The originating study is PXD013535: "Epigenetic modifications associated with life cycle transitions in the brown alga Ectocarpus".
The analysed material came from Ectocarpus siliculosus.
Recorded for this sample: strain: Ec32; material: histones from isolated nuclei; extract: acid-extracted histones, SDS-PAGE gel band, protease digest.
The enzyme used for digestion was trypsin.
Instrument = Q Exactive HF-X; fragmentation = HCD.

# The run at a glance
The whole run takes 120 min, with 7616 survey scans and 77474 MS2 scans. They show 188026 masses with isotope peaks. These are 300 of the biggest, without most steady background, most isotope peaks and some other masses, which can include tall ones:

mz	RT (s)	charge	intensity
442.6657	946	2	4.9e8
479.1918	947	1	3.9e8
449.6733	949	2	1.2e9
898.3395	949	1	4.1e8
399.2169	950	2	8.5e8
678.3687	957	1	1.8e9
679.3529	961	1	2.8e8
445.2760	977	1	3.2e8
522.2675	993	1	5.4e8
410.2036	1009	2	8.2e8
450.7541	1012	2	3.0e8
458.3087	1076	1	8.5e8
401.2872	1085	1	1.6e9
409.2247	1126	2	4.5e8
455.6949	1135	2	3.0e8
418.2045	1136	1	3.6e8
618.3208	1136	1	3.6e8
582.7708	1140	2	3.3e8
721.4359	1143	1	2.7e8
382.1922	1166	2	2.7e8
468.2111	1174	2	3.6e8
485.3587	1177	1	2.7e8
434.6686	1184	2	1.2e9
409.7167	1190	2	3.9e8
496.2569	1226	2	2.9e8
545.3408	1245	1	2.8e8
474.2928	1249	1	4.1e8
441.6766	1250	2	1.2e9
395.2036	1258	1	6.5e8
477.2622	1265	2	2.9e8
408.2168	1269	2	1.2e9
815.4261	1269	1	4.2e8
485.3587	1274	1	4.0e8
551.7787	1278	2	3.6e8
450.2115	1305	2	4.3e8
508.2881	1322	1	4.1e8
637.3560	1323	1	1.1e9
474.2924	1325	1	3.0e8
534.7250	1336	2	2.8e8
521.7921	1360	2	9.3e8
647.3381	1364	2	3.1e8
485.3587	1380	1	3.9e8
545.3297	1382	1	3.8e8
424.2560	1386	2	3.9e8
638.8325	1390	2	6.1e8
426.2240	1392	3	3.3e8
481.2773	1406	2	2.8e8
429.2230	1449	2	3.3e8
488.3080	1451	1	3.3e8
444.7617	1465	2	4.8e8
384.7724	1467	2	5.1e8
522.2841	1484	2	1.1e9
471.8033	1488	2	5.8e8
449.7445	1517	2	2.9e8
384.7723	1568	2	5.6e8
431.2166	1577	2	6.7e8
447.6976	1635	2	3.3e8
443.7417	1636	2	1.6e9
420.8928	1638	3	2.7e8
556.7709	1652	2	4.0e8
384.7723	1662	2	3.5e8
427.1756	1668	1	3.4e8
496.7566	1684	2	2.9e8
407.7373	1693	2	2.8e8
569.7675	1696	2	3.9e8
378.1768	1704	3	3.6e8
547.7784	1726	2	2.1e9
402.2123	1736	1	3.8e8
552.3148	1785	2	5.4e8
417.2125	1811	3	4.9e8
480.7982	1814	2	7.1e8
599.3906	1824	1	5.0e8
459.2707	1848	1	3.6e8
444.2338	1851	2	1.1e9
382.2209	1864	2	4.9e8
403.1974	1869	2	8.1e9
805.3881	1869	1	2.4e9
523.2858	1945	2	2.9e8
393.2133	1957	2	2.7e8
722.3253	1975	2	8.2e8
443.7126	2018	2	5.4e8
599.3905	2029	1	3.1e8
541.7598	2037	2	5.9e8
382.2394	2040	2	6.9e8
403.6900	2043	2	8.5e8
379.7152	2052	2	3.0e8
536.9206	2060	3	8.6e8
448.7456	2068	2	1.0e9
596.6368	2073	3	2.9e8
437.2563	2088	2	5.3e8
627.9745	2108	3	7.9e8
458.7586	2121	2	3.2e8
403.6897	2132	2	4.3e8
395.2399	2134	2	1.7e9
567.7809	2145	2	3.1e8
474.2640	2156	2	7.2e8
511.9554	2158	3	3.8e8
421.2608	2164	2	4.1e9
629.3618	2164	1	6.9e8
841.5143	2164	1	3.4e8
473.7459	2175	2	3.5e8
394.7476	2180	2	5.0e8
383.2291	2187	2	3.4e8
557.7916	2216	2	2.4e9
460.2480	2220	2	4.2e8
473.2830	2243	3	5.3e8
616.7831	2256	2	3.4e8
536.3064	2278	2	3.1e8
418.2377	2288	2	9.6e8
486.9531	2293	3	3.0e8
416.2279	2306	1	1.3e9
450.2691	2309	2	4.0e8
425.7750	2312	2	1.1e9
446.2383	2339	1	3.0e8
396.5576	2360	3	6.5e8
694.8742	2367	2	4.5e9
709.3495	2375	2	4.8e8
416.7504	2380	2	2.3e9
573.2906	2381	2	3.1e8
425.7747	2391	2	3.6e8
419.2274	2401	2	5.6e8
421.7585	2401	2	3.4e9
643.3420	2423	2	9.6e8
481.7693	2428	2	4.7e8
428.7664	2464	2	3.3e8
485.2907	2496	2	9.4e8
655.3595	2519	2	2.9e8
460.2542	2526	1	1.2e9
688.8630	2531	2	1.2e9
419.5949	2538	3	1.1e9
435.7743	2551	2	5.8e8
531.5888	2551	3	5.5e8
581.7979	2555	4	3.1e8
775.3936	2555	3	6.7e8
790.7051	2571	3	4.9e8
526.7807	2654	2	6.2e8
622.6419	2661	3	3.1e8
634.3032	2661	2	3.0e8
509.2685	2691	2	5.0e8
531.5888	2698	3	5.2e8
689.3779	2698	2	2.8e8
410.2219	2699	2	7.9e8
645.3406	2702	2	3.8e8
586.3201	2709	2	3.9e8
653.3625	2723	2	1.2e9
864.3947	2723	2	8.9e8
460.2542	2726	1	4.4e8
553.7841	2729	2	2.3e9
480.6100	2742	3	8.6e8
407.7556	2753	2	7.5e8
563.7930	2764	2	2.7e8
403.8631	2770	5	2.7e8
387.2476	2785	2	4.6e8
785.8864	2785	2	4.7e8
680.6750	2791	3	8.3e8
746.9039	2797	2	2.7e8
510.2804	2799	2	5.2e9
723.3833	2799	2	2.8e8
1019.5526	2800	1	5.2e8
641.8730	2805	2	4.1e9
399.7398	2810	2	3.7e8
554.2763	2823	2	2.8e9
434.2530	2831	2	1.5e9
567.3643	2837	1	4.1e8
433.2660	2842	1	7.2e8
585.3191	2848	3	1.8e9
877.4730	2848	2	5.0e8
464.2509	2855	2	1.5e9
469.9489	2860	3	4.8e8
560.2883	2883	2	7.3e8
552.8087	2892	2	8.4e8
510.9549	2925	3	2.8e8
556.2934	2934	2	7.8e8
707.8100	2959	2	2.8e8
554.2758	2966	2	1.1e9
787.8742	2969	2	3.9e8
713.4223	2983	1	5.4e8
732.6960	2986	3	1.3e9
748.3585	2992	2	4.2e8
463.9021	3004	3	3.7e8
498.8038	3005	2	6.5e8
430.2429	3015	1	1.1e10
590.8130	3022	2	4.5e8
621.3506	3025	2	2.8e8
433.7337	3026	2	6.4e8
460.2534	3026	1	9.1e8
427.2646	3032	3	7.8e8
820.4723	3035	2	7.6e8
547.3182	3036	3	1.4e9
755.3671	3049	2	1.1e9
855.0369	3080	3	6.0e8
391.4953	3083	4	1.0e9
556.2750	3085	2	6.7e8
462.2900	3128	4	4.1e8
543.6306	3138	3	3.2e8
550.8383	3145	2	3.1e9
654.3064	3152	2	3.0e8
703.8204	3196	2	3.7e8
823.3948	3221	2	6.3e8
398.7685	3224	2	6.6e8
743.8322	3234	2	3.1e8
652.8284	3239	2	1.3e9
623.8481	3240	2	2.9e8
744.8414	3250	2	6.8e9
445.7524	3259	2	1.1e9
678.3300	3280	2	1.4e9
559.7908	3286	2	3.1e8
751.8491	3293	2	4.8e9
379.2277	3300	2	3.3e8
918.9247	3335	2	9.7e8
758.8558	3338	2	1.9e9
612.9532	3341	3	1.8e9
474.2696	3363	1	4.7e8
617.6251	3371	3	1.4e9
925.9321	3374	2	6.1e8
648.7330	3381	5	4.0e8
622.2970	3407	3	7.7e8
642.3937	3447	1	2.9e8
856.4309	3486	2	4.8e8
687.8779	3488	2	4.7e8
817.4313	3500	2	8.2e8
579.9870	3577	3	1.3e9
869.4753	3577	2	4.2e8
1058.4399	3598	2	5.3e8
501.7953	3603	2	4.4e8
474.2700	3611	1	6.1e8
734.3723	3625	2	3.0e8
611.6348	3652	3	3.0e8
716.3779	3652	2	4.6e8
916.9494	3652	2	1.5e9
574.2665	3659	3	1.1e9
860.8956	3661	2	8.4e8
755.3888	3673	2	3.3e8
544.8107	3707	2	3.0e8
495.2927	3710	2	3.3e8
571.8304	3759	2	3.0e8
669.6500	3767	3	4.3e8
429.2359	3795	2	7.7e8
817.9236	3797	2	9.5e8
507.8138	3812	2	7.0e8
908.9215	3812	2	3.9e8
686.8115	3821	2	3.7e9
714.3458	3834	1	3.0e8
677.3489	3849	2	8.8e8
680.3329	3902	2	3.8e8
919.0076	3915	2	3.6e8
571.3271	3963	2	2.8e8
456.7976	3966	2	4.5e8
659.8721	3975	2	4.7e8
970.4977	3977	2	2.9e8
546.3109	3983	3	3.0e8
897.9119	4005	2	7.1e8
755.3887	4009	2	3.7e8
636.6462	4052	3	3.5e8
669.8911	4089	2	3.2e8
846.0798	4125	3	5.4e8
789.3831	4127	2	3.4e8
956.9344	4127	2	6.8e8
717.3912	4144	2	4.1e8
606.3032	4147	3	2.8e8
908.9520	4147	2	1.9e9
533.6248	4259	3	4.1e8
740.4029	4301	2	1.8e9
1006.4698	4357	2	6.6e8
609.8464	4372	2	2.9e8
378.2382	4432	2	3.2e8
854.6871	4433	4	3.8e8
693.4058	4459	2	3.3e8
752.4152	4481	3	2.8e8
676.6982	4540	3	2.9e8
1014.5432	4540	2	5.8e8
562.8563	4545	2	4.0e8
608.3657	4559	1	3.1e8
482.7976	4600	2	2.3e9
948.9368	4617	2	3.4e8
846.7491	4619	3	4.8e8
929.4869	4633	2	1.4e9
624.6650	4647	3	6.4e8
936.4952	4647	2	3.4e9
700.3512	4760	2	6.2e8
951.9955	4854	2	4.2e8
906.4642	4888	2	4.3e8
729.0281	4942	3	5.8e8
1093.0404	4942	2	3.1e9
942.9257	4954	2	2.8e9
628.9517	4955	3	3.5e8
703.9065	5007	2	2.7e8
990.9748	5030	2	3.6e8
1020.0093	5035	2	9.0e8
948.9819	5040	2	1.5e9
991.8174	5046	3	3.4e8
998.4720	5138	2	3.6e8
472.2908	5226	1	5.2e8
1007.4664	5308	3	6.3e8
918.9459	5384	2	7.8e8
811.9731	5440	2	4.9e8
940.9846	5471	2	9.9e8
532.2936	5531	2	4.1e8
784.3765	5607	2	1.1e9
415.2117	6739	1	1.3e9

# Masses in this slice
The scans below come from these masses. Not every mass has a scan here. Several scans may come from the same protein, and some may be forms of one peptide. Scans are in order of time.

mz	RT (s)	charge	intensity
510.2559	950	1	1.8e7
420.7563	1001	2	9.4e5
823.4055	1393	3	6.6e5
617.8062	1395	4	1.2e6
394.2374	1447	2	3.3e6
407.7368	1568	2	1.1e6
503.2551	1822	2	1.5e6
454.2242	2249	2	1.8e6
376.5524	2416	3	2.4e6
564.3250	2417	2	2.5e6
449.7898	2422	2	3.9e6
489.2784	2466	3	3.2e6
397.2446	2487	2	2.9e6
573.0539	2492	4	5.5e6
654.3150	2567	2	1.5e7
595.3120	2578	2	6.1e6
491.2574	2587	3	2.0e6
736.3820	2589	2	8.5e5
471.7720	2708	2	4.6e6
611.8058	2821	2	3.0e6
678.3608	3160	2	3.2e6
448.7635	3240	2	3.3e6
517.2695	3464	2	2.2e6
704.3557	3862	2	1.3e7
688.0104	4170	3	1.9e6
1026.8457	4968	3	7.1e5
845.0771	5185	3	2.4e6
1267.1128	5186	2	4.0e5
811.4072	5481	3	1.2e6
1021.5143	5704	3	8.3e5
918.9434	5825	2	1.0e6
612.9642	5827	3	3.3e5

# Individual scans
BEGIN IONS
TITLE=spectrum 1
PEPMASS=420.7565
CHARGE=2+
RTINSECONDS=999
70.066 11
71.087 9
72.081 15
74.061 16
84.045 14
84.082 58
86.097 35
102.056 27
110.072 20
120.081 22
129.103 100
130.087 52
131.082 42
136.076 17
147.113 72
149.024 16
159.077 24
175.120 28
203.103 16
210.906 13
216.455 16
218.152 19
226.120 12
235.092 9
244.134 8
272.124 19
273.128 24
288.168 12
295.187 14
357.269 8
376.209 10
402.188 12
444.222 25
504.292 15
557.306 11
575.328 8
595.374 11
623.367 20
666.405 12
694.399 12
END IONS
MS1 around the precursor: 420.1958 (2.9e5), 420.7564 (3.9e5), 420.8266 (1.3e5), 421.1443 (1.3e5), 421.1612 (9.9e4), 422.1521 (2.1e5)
What each peak is:
mz,ion
147.11,y1 +K
218.15,y2 +A
623.37,b7
694.40,b8 +A
129.10,y1-H2O
130.09,y1-NH3
666.41,a8
226.12,internal PAG
70.07,imm P
72.08,imm V
84.08,imm K-NH3
Putative peptide: VARPAGAAK
Est. probability: 40%
Other contenders: anything else, probability 60%
Another precursor seems to contribute: TRGEIEASNKR, charge 3, m/z 420.89; its peaks: y1 175.12, b4 444.22, y4 504.29, b5 557.31, y5 575.33

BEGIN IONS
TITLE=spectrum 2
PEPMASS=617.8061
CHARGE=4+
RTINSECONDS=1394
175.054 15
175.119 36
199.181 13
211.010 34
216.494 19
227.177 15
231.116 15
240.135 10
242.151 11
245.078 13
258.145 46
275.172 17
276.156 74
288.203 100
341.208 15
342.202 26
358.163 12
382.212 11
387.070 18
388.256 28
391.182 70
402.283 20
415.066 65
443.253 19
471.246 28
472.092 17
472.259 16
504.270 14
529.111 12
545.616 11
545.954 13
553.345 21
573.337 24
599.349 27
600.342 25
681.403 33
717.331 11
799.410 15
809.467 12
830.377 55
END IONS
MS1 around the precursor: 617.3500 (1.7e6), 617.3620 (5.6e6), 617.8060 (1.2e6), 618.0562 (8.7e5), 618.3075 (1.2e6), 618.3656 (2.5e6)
What each peak is:
mz,ion
402.28,y3 +VRK
717.33,y12(2+)
830.38,y14(2+) +PE
553.35,b5
681.40,b6 +Q
341.21,b6(2+)
809.47,b7 +Q
Putative peptide: VTRPVQQPEGNKDDEEEDVRK
Est. probability: 90%

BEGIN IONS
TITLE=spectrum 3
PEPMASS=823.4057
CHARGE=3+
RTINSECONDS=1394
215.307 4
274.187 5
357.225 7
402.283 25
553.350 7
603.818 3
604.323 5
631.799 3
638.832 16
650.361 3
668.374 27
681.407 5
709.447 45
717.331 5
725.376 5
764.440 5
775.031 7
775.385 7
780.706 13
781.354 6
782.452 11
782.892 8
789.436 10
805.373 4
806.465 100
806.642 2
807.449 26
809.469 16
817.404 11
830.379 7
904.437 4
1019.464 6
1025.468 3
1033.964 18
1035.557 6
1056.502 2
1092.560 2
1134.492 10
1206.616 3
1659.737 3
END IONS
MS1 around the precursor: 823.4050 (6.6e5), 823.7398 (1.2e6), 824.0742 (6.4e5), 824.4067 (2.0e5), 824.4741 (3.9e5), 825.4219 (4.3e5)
The same neutral mass as scan 2, at another charge and at about the same time. Shared peaks include that scan's b5, b6, b7, y3, y12(2+) and y14(2+).
What each peak is:
mz,ion
402.28,y3 +VRK
775.39,y6 +EED
904.44,y7 +E
1019.46,y8 +D
1134.49,y9 +D
631.80,y10(2+) +K
717.33,y12(2+) +GN
1659.74,y14 +PE
830.38,y14(2+)
1056.50,y18(2+)
357.23,b3 +VTR
553.35,b5 +PV
681.41,b6 +Q
809.47,b7 +Q
1035.56,b9 +PE
1206.62,b11 +GN
603.82,b11(2+)
725.38,b13(2+) +KD
782.89,b14(2+) +D
1033.96,b18(2+)
1025.47,b18-NH3(2+)
817.40,parent-H2O(3+)
Putative peptide: VTRPVQQPEGNKDDEEEDVRK
Est. probability: 99%

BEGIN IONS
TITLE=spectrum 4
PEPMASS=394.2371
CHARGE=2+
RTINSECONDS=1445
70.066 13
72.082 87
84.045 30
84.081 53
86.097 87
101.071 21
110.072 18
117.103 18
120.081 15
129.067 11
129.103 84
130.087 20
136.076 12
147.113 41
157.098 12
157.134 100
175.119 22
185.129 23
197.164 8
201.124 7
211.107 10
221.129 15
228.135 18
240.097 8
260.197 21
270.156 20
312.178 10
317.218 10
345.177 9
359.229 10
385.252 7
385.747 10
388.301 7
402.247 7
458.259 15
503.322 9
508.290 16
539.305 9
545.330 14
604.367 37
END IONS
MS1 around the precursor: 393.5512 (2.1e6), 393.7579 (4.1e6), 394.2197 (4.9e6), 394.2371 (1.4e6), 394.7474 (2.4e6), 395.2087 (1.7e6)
What each peak is:
mz,ion
147.11,y1 +K
317.22,y3 +AV
157.10,b2 +VG
130.09,y1-NH3
129.10,a2
228.14,internal GVA
72.08,imm V
84.08,imm K-NH3
Putative peptide: VGSGVAAVK
Est. probability: 90%

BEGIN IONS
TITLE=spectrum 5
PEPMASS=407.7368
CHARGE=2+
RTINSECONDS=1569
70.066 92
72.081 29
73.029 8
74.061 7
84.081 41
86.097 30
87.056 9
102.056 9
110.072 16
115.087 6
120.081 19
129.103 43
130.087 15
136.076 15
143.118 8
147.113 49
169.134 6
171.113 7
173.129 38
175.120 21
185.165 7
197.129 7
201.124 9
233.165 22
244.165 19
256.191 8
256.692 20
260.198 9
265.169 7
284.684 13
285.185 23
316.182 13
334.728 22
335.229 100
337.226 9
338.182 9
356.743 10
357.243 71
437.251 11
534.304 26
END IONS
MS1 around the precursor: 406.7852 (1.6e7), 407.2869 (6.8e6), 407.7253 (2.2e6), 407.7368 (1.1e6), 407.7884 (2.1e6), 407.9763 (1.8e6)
What each peak is:
mz,ion
147.11,y1 +K
244.17,y2 +P
357.24,y3 +I
201.12,b2 +TV
129.10,y1-H2O
130.09,y1-NH3
74.06,a1
173.13,a2
70.07,imm P
72.08,imm V
84.08,imm K-NH3
86.10,imm L/I
102.06,imm E
Putative peptide: TVQEIPK
Est. probability: 90%

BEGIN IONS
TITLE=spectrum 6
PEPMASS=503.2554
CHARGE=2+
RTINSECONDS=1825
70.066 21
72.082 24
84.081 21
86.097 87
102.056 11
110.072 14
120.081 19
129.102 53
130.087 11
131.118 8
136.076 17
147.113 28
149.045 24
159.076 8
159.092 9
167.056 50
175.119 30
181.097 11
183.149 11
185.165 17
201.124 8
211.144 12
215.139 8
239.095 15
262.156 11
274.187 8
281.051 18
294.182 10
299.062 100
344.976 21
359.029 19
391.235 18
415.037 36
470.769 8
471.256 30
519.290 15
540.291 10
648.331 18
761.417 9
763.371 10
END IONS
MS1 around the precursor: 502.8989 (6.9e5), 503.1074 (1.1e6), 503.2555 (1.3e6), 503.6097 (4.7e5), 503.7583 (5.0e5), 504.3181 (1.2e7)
What each peak is:
mz,ion
175.12,y1 +R
519.29,y5
648.33,y6 +E
761.42,y7 +L
181.10,b2-CH4SO
294.18,b3-CH4SO
471.26,parent-CH4SO(2+)
70.07,imm P
72.08,imm V
86.10,imm L/I
102.06,imm E
Putative peptide: M(+15.99)PLEGVTSR
Est. probability: 99%

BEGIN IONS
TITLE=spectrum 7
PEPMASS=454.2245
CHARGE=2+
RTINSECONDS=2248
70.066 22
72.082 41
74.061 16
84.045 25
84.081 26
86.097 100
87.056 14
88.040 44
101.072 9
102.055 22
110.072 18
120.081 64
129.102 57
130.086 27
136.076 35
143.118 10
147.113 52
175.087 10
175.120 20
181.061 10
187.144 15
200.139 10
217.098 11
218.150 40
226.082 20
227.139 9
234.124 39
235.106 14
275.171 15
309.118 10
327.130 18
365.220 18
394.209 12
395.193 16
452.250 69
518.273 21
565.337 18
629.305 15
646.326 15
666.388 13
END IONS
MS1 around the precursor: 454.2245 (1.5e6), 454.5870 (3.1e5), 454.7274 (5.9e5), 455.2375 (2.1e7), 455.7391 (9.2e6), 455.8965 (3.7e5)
What each peak is:
mz,ion
147.11,y1 +K
218.15,y2 +A
275.17,y3 +G
518.27,y5 +GW
646.33,y6 +Q
129.10,y1-H2O
130.09,y1-NH3
200.14,y2-H2O
629.31,y6-NH3
87.06,a1
234.12,a2
84.05,imm Q-NH3
84.08,imm K-NH3
101.07,imm Q
120.08,imm F
Putative peptide: NFQGWGAK
Est. probability: 99%

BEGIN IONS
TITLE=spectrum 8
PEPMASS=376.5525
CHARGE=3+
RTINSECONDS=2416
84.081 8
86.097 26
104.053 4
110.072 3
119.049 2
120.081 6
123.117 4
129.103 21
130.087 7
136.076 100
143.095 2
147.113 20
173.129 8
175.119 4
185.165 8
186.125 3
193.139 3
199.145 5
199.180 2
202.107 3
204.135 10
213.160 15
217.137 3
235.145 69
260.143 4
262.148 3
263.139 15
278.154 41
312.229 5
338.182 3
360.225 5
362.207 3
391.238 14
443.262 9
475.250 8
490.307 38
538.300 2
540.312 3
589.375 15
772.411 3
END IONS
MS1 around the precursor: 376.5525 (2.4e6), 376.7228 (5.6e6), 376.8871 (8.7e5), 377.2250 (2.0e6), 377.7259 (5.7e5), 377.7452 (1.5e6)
What each peak is:
mz,ion
147.11,y1 +K
204.14,y2 +G
360.23,y4 +GV
475.25,y5 +D
443.26,b4
540.31,b5 +P
129.10,y1-H2O
130.09,y1-NH3
186.13,y2-H2O
262.15,b5-NH3(2+)
173.13,a2
84.08,imm K-NH3
86.10,imm L/I
Putative peptide: SLKNPLDGVGK
Est. probability: 99%

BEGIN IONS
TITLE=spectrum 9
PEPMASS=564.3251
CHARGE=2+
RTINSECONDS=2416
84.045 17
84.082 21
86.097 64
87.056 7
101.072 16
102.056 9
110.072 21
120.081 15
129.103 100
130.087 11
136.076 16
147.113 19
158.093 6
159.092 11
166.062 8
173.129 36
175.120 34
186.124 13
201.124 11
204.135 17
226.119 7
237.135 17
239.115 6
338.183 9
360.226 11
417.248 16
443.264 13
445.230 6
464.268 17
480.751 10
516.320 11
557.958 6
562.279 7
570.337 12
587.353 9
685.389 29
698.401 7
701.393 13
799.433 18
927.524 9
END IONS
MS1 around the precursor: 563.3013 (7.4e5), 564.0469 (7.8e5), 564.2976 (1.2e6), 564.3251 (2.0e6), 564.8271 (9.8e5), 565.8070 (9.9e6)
The same neutral mass as scan 8, in a different charge state and at about the same time. The peaks in common include that scan's b4, y1, y2 and y4.
What each peak is:
mz,ion
147.11,y1 +K
204.14,y2 +G
360.23,y4 +GV
685.39,y7 +PLD
799.43,y8 +N
927.52,y9 +K
464.27,y9(2+)
201.12,b2 +SL
443.26,b4 +KN
129.10,y1-H2O
130.09,y1-NH3
186.12,y2-H2O
173.13,a2
84.08,imm K-NH3
86.10,imm L/I
87.06,imm N
Putative peptide: SLKNPLDGVGK
Est. probability: 99%

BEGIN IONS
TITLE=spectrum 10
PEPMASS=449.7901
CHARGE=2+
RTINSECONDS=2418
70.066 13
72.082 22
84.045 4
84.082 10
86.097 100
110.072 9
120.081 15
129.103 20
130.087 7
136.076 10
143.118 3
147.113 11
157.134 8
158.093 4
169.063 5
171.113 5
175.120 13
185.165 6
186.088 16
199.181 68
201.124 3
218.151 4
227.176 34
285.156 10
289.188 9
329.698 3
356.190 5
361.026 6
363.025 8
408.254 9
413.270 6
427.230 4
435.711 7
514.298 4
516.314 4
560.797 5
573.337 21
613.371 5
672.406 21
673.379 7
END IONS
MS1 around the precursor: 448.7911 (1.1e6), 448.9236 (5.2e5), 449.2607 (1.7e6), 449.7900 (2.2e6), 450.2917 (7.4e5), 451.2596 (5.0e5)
What each peak is:
mz,ion
147.11,y1 +K
218.15,y2 +A
289.19,y3 +A
516.31,y6 +GAV
573.34,y7 +G
672.41,y8 +V
227.18,b2 +LL
129.10,y1-H2O
130.09,y1-NH3
201.12,y2-NH3
199.18,a2
143.12,internal AV-CO
171.11,internal AV
186.09,internal GGA
285.16,internal VGGA
72.08,imm V
84.08,imm K-NH3
86.10,imm L/I
Putative peptide: LLVGGAVAAK
Est. probability: 99%

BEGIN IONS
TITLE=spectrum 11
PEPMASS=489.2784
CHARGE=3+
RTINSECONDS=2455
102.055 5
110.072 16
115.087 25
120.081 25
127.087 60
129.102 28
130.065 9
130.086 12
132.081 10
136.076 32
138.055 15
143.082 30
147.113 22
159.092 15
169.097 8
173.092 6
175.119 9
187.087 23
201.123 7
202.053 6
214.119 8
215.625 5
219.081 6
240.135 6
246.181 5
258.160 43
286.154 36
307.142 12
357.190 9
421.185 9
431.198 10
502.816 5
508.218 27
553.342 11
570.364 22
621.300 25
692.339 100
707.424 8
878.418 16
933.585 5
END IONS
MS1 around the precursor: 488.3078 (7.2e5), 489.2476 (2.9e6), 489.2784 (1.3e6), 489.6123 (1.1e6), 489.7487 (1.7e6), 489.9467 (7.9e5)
What each peak is:
mz,ion
147.11,y1 +K
246.18,y2 +V
570.36,y5 +PQV
707.42,y6 +H
933.59,y8 +LL
502.82,y9(2+) +A
553.34,y10(2+) +T
143.08,b2 +AA
214.12,b3 +A
129.10,y1-H2O
130.09,y1-NH3
115.09,a2
110.07,imm H
Putative peptide: AAAM(+15.99)TALLHPQVVK
Est. probability: 99%
Another precursor seems to contribute: VWALSNC(+57.02)K, charge 2, m/z 489.25; its peaks: b2 286.15, y2 307.14, b3 357.19, y3 421.19, y4 508.22, y5 621.30, y6 692.34, y7 878.42

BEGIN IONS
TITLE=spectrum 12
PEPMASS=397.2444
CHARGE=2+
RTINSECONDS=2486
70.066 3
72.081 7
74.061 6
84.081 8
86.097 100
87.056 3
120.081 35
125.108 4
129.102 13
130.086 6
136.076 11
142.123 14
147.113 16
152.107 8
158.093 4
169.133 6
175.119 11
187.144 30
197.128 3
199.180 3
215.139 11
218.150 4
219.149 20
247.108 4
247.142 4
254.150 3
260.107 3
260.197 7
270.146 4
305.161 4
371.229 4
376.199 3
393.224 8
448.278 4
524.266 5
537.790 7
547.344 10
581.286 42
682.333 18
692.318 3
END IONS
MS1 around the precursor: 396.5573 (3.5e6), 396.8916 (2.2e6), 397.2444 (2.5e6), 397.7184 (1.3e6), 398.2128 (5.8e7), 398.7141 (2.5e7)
What each peak is:
mz,ion
147.11,y1 +K
260.20,y2 +I
448.28,y4 +ST
547.34,y5 +V
247.14,b2 +FV
129.10,y1-H2O
130.09,y1-NH3
219.15,a2
187.14,internal TI-CO
197.13,internal TI-H2O
215.14,internal TI
72.08,imm V
74.06,imm T
84.08,imm K-NH3
86.10,imm L/I
120.08,imm F
Putative peptide: FVVSTIK
Est. probability: 95%

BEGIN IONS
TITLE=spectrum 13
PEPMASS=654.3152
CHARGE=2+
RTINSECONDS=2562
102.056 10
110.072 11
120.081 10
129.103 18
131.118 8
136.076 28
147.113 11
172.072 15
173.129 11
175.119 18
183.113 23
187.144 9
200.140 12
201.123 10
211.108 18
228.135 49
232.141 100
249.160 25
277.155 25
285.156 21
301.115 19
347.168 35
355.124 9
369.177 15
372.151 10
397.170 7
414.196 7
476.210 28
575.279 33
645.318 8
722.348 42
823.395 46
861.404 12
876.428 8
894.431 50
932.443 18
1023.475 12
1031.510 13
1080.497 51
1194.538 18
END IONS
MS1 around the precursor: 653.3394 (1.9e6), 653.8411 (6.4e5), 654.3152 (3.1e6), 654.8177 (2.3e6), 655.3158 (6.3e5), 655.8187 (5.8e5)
What each peak is: -
Putative peptide: not identified

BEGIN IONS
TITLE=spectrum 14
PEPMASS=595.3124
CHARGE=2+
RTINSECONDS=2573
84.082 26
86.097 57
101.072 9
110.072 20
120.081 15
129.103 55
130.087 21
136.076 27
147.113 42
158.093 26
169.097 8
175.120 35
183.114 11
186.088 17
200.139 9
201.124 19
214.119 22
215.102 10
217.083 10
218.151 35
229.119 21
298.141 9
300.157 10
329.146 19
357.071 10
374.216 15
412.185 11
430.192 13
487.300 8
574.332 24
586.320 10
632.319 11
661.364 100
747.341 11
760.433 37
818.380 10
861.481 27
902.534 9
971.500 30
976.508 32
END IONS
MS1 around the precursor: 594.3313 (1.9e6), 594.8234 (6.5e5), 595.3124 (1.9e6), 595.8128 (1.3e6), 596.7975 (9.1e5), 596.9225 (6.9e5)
What each peak is:
mz,ion
175.12,y1 +R
374.22,y3 +AQ
487.30,y4 +L
574.33,y5 +S
661.36,y6 +S
760.43,y7 +V
861.48,y8 +T
976.51,y9 +D
214.12,b3 +GGV
329.15,b4 +D
430.19,b5 +T
158.09,y1-NH3
412.19,b5-H2O
183.11,internal TV-H2O
201.12,internal TV
215.10,internal VD
217.08,internal DT
86.10,imm L/I
101.07,imm Q
Putative peptide: GGVDTVSSLAQR
Est. probability: 99%

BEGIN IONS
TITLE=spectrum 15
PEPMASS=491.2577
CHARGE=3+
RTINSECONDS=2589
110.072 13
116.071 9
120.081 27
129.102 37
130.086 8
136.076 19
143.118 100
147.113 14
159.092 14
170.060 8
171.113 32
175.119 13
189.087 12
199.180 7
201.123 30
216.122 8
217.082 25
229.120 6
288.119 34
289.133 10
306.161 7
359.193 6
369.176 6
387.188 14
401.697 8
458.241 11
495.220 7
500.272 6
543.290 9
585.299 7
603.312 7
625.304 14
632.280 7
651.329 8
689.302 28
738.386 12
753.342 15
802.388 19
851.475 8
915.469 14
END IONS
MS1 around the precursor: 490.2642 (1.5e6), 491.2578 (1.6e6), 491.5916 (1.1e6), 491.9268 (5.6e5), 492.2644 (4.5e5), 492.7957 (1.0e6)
What each peak is:
mz,ion
147.11,y1 +K
495.22,y5
632.28,y6 +H
689.30,y7 +G
802.39,y8 +I
401.70,y8(2+)
915.47,y9 +L
458.24,y9(2+)
543.29,y11(2+) +AV
651.33,y13(2+) +SE
171.11,b2 +GL
387.19,b4 +SE
129.10,y1-H2O
130.09,y1-NH3
625.30,y7-CH4SO
738.39,y8-CH4SO
851.48,y9-CH4SO
369.18,b4-H2O
143.12,a2
359.19,a4
189.09,internal SE-CO
201.12,internal LS
217.08,internal SE
288.12,internal SEA
110.07,imm H
Putative peptide: GLSEAVLIGHSM(+15.99)GGK
Est. probability: 99%

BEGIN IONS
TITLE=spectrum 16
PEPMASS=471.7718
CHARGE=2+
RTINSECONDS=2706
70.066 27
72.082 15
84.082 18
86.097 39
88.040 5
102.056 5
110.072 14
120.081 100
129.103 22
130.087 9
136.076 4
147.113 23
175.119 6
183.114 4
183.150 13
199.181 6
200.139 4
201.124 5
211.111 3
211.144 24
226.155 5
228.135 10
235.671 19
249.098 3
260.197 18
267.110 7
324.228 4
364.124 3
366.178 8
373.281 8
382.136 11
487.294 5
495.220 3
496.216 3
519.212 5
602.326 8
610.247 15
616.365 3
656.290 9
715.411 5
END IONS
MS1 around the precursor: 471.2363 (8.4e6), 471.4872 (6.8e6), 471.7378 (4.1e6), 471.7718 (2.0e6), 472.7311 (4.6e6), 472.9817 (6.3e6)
What each peak is:
mz,ion
175.12,y1 +R
602.33,y5
715.41,y6 +I
228.14,b2 +IN
211.11,b2-NH3
200.14,a2
86.10,imm L/I
88.04,imm D
Putative peptide: INIDAIQR
Est. probability: 99%
Another precursor seems to contribute: VEHEDPKEEGDFPLIK, charge 4, m/z 471.24; its peaks: y1 147.11, y2 260.20, b3 366.18, y3 373.28, b4 495.22, b5 610.25

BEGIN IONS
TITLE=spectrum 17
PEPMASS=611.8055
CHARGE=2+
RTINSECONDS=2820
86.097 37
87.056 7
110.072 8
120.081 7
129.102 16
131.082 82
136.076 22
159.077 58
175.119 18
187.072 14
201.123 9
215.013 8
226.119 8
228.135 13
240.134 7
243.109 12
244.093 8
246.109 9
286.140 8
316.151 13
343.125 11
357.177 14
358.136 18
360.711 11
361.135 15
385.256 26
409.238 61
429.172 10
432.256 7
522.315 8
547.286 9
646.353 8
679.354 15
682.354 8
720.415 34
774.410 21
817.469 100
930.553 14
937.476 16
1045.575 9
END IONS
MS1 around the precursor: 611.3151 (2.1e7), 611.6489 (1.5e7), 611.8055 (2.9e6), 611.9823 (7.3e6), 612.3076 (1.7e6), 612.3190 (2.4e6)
What each peak is:
mz,ion
175.12,y1 +R
432.26,y4 +AVS
547.29,y5 +D
646.35,y6 +V
774.41,y8 +GA
937.48,y9 +Y
187.07,b2 +EG
286.14,b3 +V
159.08,a2
228.14,internal GAV
357.18,internal AVDA
136.08,imm Y
Putative peptide: EGVYGAVDAVSR
Est. probability: 90%
Another precursor seems to contribute: SASDLANQDLPPTHPIR, charge 3, m/z 611.31; its peaks: b3 246.11, b4 361.14, y3 385.26, y4 522.32, y6 720.42, y7 817.47, y8 930.55, y9 1045.58

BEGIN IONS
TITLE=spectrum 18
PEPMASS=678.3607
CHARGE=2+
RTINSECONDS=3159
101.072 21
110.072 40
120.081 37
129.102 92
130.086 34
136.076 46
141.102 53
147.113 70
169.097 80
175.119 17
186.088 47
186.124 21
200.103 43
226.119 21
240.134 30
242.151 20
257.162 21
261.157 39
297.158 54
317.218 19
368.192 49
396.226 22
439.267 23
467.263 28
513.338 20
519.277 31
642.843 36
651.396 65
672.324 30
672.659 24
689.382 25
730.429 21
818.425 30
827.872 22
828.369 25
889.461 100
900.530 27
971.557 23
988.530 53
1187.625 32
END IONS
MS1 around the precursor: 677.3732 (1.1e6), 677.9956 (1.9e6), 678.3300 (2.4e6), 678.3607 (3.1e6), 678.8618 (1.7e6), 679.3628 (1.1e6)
What each peak is:
mz,ion
147.11,y1 +K
317.22,y3 +AV
519.28,y5 +SD
689.38,y7 +AV
818.43,y8 +E
889.46,y9 +A
988.53,y10 +V
1187.63,y12 +AQ
642.84,y13(2+) +P
169.10,b2 +AP
240.13,b3 +A
368.19,b4 +Q
467.26,b5 +V
129.10,y1-H2O
130.09,y1-NH3
141.10,a2
439.27,a5
200.10,internal AQ
396.23,internal PAQV
101.07,imm Q
Putative peptide: APAQVAEAVSDAVK
Est. probability: 99%

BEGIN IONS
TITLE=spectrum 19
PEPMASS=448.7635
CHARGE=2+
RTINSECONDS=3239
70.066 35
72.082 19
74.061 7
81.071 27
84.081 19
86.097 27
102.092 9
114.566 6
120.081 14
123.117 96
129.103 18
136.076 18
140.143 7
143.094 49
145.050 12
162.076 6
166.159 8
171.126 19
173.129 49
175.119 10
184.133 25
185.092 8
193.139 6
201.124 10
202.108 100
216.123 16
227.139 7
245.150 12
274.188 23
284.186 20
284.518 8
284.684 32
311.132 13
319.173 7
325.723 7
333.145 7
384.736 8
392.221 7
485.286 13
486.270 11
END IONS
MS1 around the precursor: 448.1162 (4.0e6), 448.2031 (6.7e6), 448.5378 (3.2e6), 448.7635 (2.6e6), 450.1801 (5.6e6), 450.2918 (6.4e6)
What each peak is:
mz,ion
175.12,y1 +R
274.19,y2 +V
486.27,y4 +PD
392.22,y7(2+) +PSI
70.07,imm P
72.08,imm V
86.10,imm L/I
Putative peptide: LPSIPDVR
Est. probability: 98%

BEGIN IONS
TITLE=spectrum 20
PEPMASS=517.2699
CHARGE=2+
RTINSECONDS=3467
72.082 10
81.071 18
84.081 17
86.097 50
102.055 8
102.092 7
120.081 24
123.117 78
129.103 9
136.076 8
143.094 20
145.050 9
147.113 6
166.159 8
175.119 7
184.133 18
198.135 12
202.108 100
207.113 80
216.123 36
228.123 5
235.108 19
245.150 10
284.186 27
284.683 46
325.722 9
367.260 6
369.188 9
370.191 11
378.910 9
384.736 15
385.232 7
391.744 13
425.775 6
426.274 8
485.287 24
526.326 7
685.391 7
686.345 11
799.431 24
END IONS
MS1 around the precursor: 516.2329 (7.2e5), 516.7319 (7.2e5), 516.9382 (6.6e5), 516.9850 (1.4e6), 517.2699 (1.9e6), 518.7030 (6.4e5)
What each peak is:
mz,ion
686.35,y6
799.43,y7 +L
235.11,b2 +SF
207.11,a2
369.19,internal DRP
86.10,imm L/I
102.06,imm E
120.08,imm F
Putative peptide: SFLDRPELG
Est. probability: 90%

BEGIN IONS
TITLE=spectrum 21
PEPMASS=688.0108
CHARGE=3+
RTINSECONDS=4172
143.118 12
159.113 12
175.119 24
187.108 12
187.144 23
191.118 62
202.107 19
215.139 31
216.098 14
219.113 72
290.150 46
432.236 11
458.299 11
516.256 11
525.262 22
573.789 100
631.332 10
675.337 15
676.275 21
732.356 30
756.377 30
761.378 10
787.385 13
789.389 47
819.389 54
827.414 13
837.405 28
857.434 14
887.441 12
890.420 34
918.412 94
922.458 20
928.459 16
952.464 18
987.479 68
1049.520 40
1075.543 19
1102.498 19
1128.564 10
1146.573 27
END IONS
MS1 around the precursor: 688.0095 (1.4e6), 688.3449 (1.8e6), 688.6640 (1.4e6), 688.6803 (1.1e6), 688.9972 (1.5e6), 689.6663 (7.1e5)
What each peak is:
mz,ion
175.12,y1 +R
432.24,y3 +AW
675.34,y5 +GW
732.36,y6 +G
819.39,y7 +S
890.42,y8 +A
987.48,y9 +P
1102.50,y10 +D
837.41,y15(2+)
922.46,y17(2+) +AV
219.11,b2 +AF
290.15,b3 +A
1075.54,b10
191.12,a2
216.10,internal TN
Putative peptide: AFAVTNLDKDPASGGWAWR
Est. probability: 99%

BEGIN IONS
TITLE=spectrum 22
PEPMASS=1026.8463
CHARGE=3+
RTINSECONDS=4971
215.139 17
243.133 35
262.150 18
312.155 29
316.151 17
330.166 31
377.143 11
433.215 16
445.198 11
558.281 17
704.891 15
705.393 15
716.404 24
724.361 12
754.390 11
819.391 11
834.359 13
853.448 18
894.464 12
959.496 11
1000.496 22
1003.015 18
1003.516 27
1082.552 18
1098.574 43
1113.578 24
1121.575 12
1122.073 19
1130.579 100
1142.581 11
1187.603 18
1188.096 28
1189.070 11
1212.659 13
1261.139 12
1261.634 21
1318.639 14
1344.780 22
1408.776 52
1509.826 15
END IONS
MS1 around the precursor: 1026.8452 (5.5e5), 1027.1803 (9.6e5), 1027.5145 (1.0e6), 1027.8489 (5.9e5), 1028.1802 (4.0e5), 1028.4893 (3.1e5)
What each peak is:
mz,ion
262.15,y2 +SR
433.22,y4 +GN
716.40,y7 +GLL
853.45,y8 +H
1000.50,y9 +M(+15.99)
1113.58,y10 +I
1212.66,y11 +V
1408.78,y13 +PV
704.89,y13(2+)
1509.83,y14 +T
959.50,y18(2+)
1003.02,y19(2+) +S
1130.58,y22(2+) +PSA
1187.60,y23(2+) +N
1261.14,y24(2+) +F
1318.64,y25(2+) +D
243.13,b2 +LE
330.17,b3 +S
558.28,b5 +ID
819.39,b7 +FN
1344.78,y13-CH4SO
1098.57,y22-CH4SO(2+)
1121.58,y22-H2O(2+)
1122.07,y22-NH3(2+)
312.16,b3-H2O
215.14,a2
316.15,internal SID
377.14,internal DFN
705.39,y13(2+)+i
1003.52,y19(2+)+i
1188.10,y23(2+)+i
1261.63,y24(2+)+i
Putative peptide: LESIDFNPSASSSSFTPVVIM(+15.99)HGLLGNSR
Est. probability: 99%

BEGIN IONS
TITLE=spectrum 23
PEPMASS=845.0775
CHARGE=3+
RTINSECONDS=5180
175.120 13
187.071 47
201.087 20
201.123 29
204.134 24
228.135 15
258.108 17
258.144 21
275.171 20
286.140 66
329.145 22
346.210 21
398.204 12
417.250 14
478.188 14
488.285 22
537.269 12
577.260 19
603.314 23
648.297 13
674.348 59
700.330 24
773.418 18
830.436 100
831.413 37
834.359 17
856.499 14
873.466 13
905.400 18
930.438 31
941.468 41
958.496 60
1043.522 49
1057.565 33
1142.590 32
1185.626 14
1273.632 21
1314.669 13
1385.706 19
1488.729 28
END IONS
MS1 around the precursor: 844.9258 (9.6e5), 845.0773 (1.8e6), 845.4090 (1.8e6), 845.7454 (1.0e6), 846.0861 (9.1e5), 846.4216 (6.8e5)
What each peak is:
mz,ion
204.13,y2 +GK
275.17,y3 +A
346.21,y4 +A
417.25,y5 +A
488.29,y6 +A
603.31,y7 +D
674.35,y8 +A
773.42,y9 +V
830.44,y10 +G
958.50,y11 +Q
1057.57,y12 +V
1185.63,y13 +Q
1314.67,y14 +E
1385.71,y15 +A
187.07,b2 +DA
286.14,b3 +V
577.26,b6 +YGA
648.30,b7 +A
834.36,b9 +DA
905.40,b10 +A
941.47,y11-NH3
258.14,a3
201.09,internal AE
228.14,internal QV
258.11,internal EQ
329.15,internal AEQ
Putative peptide: DAVYGAADAAGSVAEQVQGVADAAAAGK
Est. probability: 99%
Another precursor seems to contribute: TVGSAMVLVMYDQFK, charge 2, m/z 844.92; its peaks: b2 201.12, y4 537.27, y5 700.33, y7 930.44, y8 1043.52, y9 1142.59, y10 1273.63, y13 1488.73

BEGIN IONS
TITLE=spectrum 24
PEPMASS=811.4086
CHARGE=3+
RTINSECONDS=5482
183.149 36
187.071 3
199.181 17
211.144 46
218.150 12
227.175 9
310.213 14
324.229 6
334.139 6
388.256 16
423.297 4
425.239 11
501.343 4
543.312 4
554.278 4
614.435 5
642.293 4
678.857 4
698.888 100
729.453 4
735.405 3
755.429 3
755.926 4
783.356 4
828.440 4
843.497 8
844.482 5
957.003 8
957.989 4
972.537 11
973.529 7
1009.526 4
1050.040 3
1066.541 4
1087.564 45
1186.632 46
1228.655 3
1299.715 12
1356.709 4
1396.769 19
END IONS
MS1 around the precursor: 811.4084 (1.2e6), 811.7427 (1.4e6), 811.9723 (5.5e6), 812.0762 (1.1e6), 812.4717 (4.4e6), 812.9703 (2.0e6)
What each peak is:
mz,ion
218.15,y2 +AK
543.31,y5 +PEV
1228.66,y13
1356.71,y15 +GA
678.86,y15(2+)
735.41,y16(2+) +L
828.44,y18(2+) +DA
957.00,y21(2+) +GSL
1050.04,y22(2+) +W
187.07,b2 +DA
334.14,b3 +F
Putative peptide: DAFWGSLDALGAAADAASKAPEVAK
Est. probability: 90%
Another precursor seems to contribute: LLPLVDENDLIGLAK, charge 2, m/z 811.97; its peaks: b2 227.18, b3 324.23, y4 388.26, y5 501.34, y7 729.45, y8 843.50, y9 972.54, b9 1009.53, y10 1087.56, y11 1186.63, y12 1299.72, y13 1396.77

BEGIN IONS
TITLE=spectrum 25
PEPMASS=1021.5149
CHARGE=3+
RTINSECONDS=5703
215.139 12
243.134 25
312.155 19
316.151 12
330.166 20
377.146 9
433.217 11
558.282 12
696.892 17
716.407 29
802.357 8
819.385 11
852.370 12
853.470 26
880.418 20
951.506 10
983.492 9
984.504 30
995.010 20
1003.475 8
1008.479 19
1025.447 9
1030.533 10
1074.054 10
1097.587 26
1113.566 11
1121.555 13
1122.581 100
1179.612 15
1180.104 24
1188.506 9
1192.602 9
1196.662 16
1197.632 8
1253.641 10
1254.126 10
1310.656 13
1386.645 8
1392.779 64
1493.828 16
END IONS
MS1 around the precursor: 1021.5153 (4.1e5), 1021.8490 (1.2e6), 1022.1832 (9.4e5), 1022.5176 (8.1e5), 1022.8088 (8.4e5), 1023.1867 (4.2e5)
Compared with scan 22, the neutral mass is about 15.99 Da lighter. Shared peaks include scan 22's b2, b3, b5, b7, y4 and y7. Moved by the same mass, divided by the ion's charge: scan 22's y9 to 984.50, y10 to 1097.59, y11 to 1196.66, y13 to 1392.78, y13(2+) to 696.89.
What each peak is:
mz,ion
433.22,y4
716.41,y7 +GLL
853.47,y8 +H
984.50,y9 +M
1097.59,y10 +I
1196.66,y11 +V
1392.78,y13 +PV
696.89,y13(2+)
1493.83,y14 +T
951.51,y18(2+)
995.01,y19(2+) +S
1030.53,y20(2+) +A
1074.05,y21(2+) +S
1122.58,y22(2+) +P
1179.61,y23(2+) +N
1310.66,y25(2+) +DF
243.13,b2 +LE
330.17,b3 +S
558.28,b5 +ID
819.39,b7 +FN
1003.48,b9 +PS
1113.57,y22-H2O(2+)
312.16,b3-H2O
802.36,b7-NH3
215.14,a2
316.15,internal SID
377.15,internal DFN
1180.10,y23(2+)+i
Putative peptide: LESIDFNPSASSSSFTPVVIMHGLLGNSR
Est. probability: 99%

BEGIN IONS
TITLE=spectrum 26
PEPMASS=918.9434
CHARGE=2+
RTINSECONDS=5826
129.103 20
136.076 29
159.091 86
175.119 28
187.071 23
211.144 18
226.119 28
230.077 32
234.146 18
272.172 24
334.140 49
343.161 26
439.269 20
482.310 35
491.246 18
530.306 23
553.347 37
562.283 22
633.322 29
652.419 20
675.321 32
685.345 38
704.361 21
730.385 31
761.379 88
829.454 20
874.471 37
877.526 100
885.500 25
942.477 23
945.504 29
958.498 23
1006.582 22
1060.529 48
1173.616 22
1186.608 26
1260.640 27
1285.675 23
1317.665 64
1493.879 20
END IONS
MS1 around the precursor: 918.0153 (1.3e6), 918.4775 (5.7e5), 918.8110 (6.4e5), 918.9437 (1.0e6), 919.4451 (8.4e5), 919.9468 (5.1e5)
Against scan 24, the neutral mass is about 595.33 Da lighter. Shared peaks include scan 24's b2 and b3. Shifted by that mass: scan 24's y13 to 633.32 (y7 here), y15 to 761.38 (y9 here).
What each peak is:
mz,ion
234.15,y2 +SK
491.25,y5 +DAA
562.28,y6 +A
633.32,y7 +A
704.36,y8 +A
761.38,y9 +G
874.47,y10 +L
945.50,y11 +A
1060.53,y12 +D
1173.62,y13 +L
1260.64,y14 +S
1317.67,y15 +G
187.07,b2 +DA
334.14,b3 +F
129.10,y1-H2O
159.09,imm W
Putative peptide: DAFWGSLDALGAAADAASK
Est. probability: 99%
Another precursor seems to contribute: STPSIISALDPDSVDTFEPQVAPLPR, charge 3, m/z 918.14; its peaks: y1 175.12, y2 272.17, y4 482.31, y5 553.35, y6 652.42, y8 877.53

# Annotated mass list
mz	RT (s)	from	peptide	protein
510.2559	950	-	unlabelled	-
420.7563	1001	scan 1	VARPAGAAK (only a guess)	AB hydrolase-1 domain-containing protein (D8LNT7), if the peptide is right
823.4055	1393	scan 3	VTRPVQQPEGNKDDEEEDVRK	Uncharacterized protein (D7G6H7)
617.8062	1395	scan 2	VTRPVQQPEGNKDDEEEDVRK	Uncharacterized protein (D7G6H7)
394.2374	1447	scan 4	VGSGVAAVK	Uncharacterized protein (D7G6H7)
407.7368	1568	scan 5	TVQEIPK	Uncharacterized protein (D7G6H7)
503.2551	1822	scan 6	M(+15.99)PLEGVTSR	AB hydrolase-1 domain-containing protein (D8LNT7)
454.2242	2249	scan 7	NFQGWGAK	AB hydrolase-1 domain-containing protein (D8LNT7)
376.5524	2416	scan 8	SLKNPLDGVGK	Uncharacterized protein (D7G6H7)
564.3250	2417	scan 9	SLKNPLDGVGK	Uncharacterized protein (D7G6H7)
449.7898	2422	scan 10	LLVGGAVAAK	Uncharacterized protein (D7G6H7)
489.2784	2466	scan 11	AAAM(+15.99)TALLHPQVVK	AB hydrolase-1 domain-containing protein (D8LNT7)
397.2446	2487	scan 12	FVVSTIK	AB hydrolase-1 domain-containing protein (D8LNT7)
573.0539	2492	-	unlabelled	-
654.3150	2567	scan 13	unlabelled	-
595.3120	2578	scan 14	GGVDTVSSLAQR	Uncharacterized protein (D7G6H7)
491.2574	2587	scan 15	GLSEAVLIGHSM(+15.99)GGK	AB hydrolase-1 domain-containing protein (D8LNT7)
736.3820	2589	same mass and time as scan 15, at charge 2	GLSEAVLIGHSM(+15.99)GGK	AB hydrolase-1 domain-containing protein (D8LNT7)
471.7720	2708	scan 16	INIDAIQR	AB hydrolase-1 domain-containing protein (D8LNT7)
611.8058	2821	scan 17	EGVYGAVDAVSR	Uncharacterized protein (D7G6H7)
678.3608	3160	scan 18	APAQVAEAVSDAVK	Uncharacterized protein (D7G6H7)
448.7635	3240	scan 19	LPSIPDVR	Uncharacterized protein (D7G6H7)
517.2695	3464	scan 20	SFLDRPELG	AB hydrolase-1 domain-containing protein (D8LNT7)
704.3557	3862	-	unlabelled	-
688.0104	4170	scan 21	AFAVTNLDKDPASGGWAWR	AB hydrolase-1 domain-containing protein (D8LNT7)
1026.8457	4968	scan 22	LESIDFNPSASSSSFTPVVIM(+15.99)HGLLGNSR	AB hydrolase-1 domain-containing protein (D8LNT7)
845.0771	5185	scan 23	DAVYGAADAAGSVAEQVQGVADAAAAGK	Uncharacterized protein (D7G6H7)
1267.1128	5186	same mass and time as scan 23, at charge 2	DAVYGAADAAGSVAEQVQGVADAAAAGK	Uncharacterized protein (D7G6H7)
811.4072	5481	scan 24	DAFWGSLDALGAAADAASKAPEVAK	Uncharacterized protein (D7G6H7)
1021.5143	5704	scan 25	LESIDFNPSASSSSFTPVVIMHGLLGNSR	AB hydrolase-1 domain-containing protein (D8LNT7)
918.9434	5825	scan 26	DAFWGSLDALGAAADAASK	Uncharacterized protein (D7G6H7)
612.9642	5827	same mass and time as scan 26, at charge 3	DAFWGSLDALGAAADAASK	Uncharacterized protein (D7G6H7)

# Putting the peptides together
- Scans 2, 3, 4, 5, 8, 9, 10, 14, 17, 18, 19, 23, 24 and 26: 12 peptides of Uncharacterized protein (Esi_0075_0022, D7G6H7). These scans cover residues 110-130, 145-163, 168-204, 239-273, 303-316, 327-338, 438-444 and 473-484 of its 537 residues.
- Scans 6, 7, 11, 12, 15, 16, 20, 21, 22 and 25: 9 peptides of AB hydrolase-1 domain-containing protein (Esi_0005_0195, D8LNT7). These scans cover residues 101-137, 182-210, 243-251, 269-295, 363-369 and 389-397 of its 397 residues. Scan 1 may belong here too.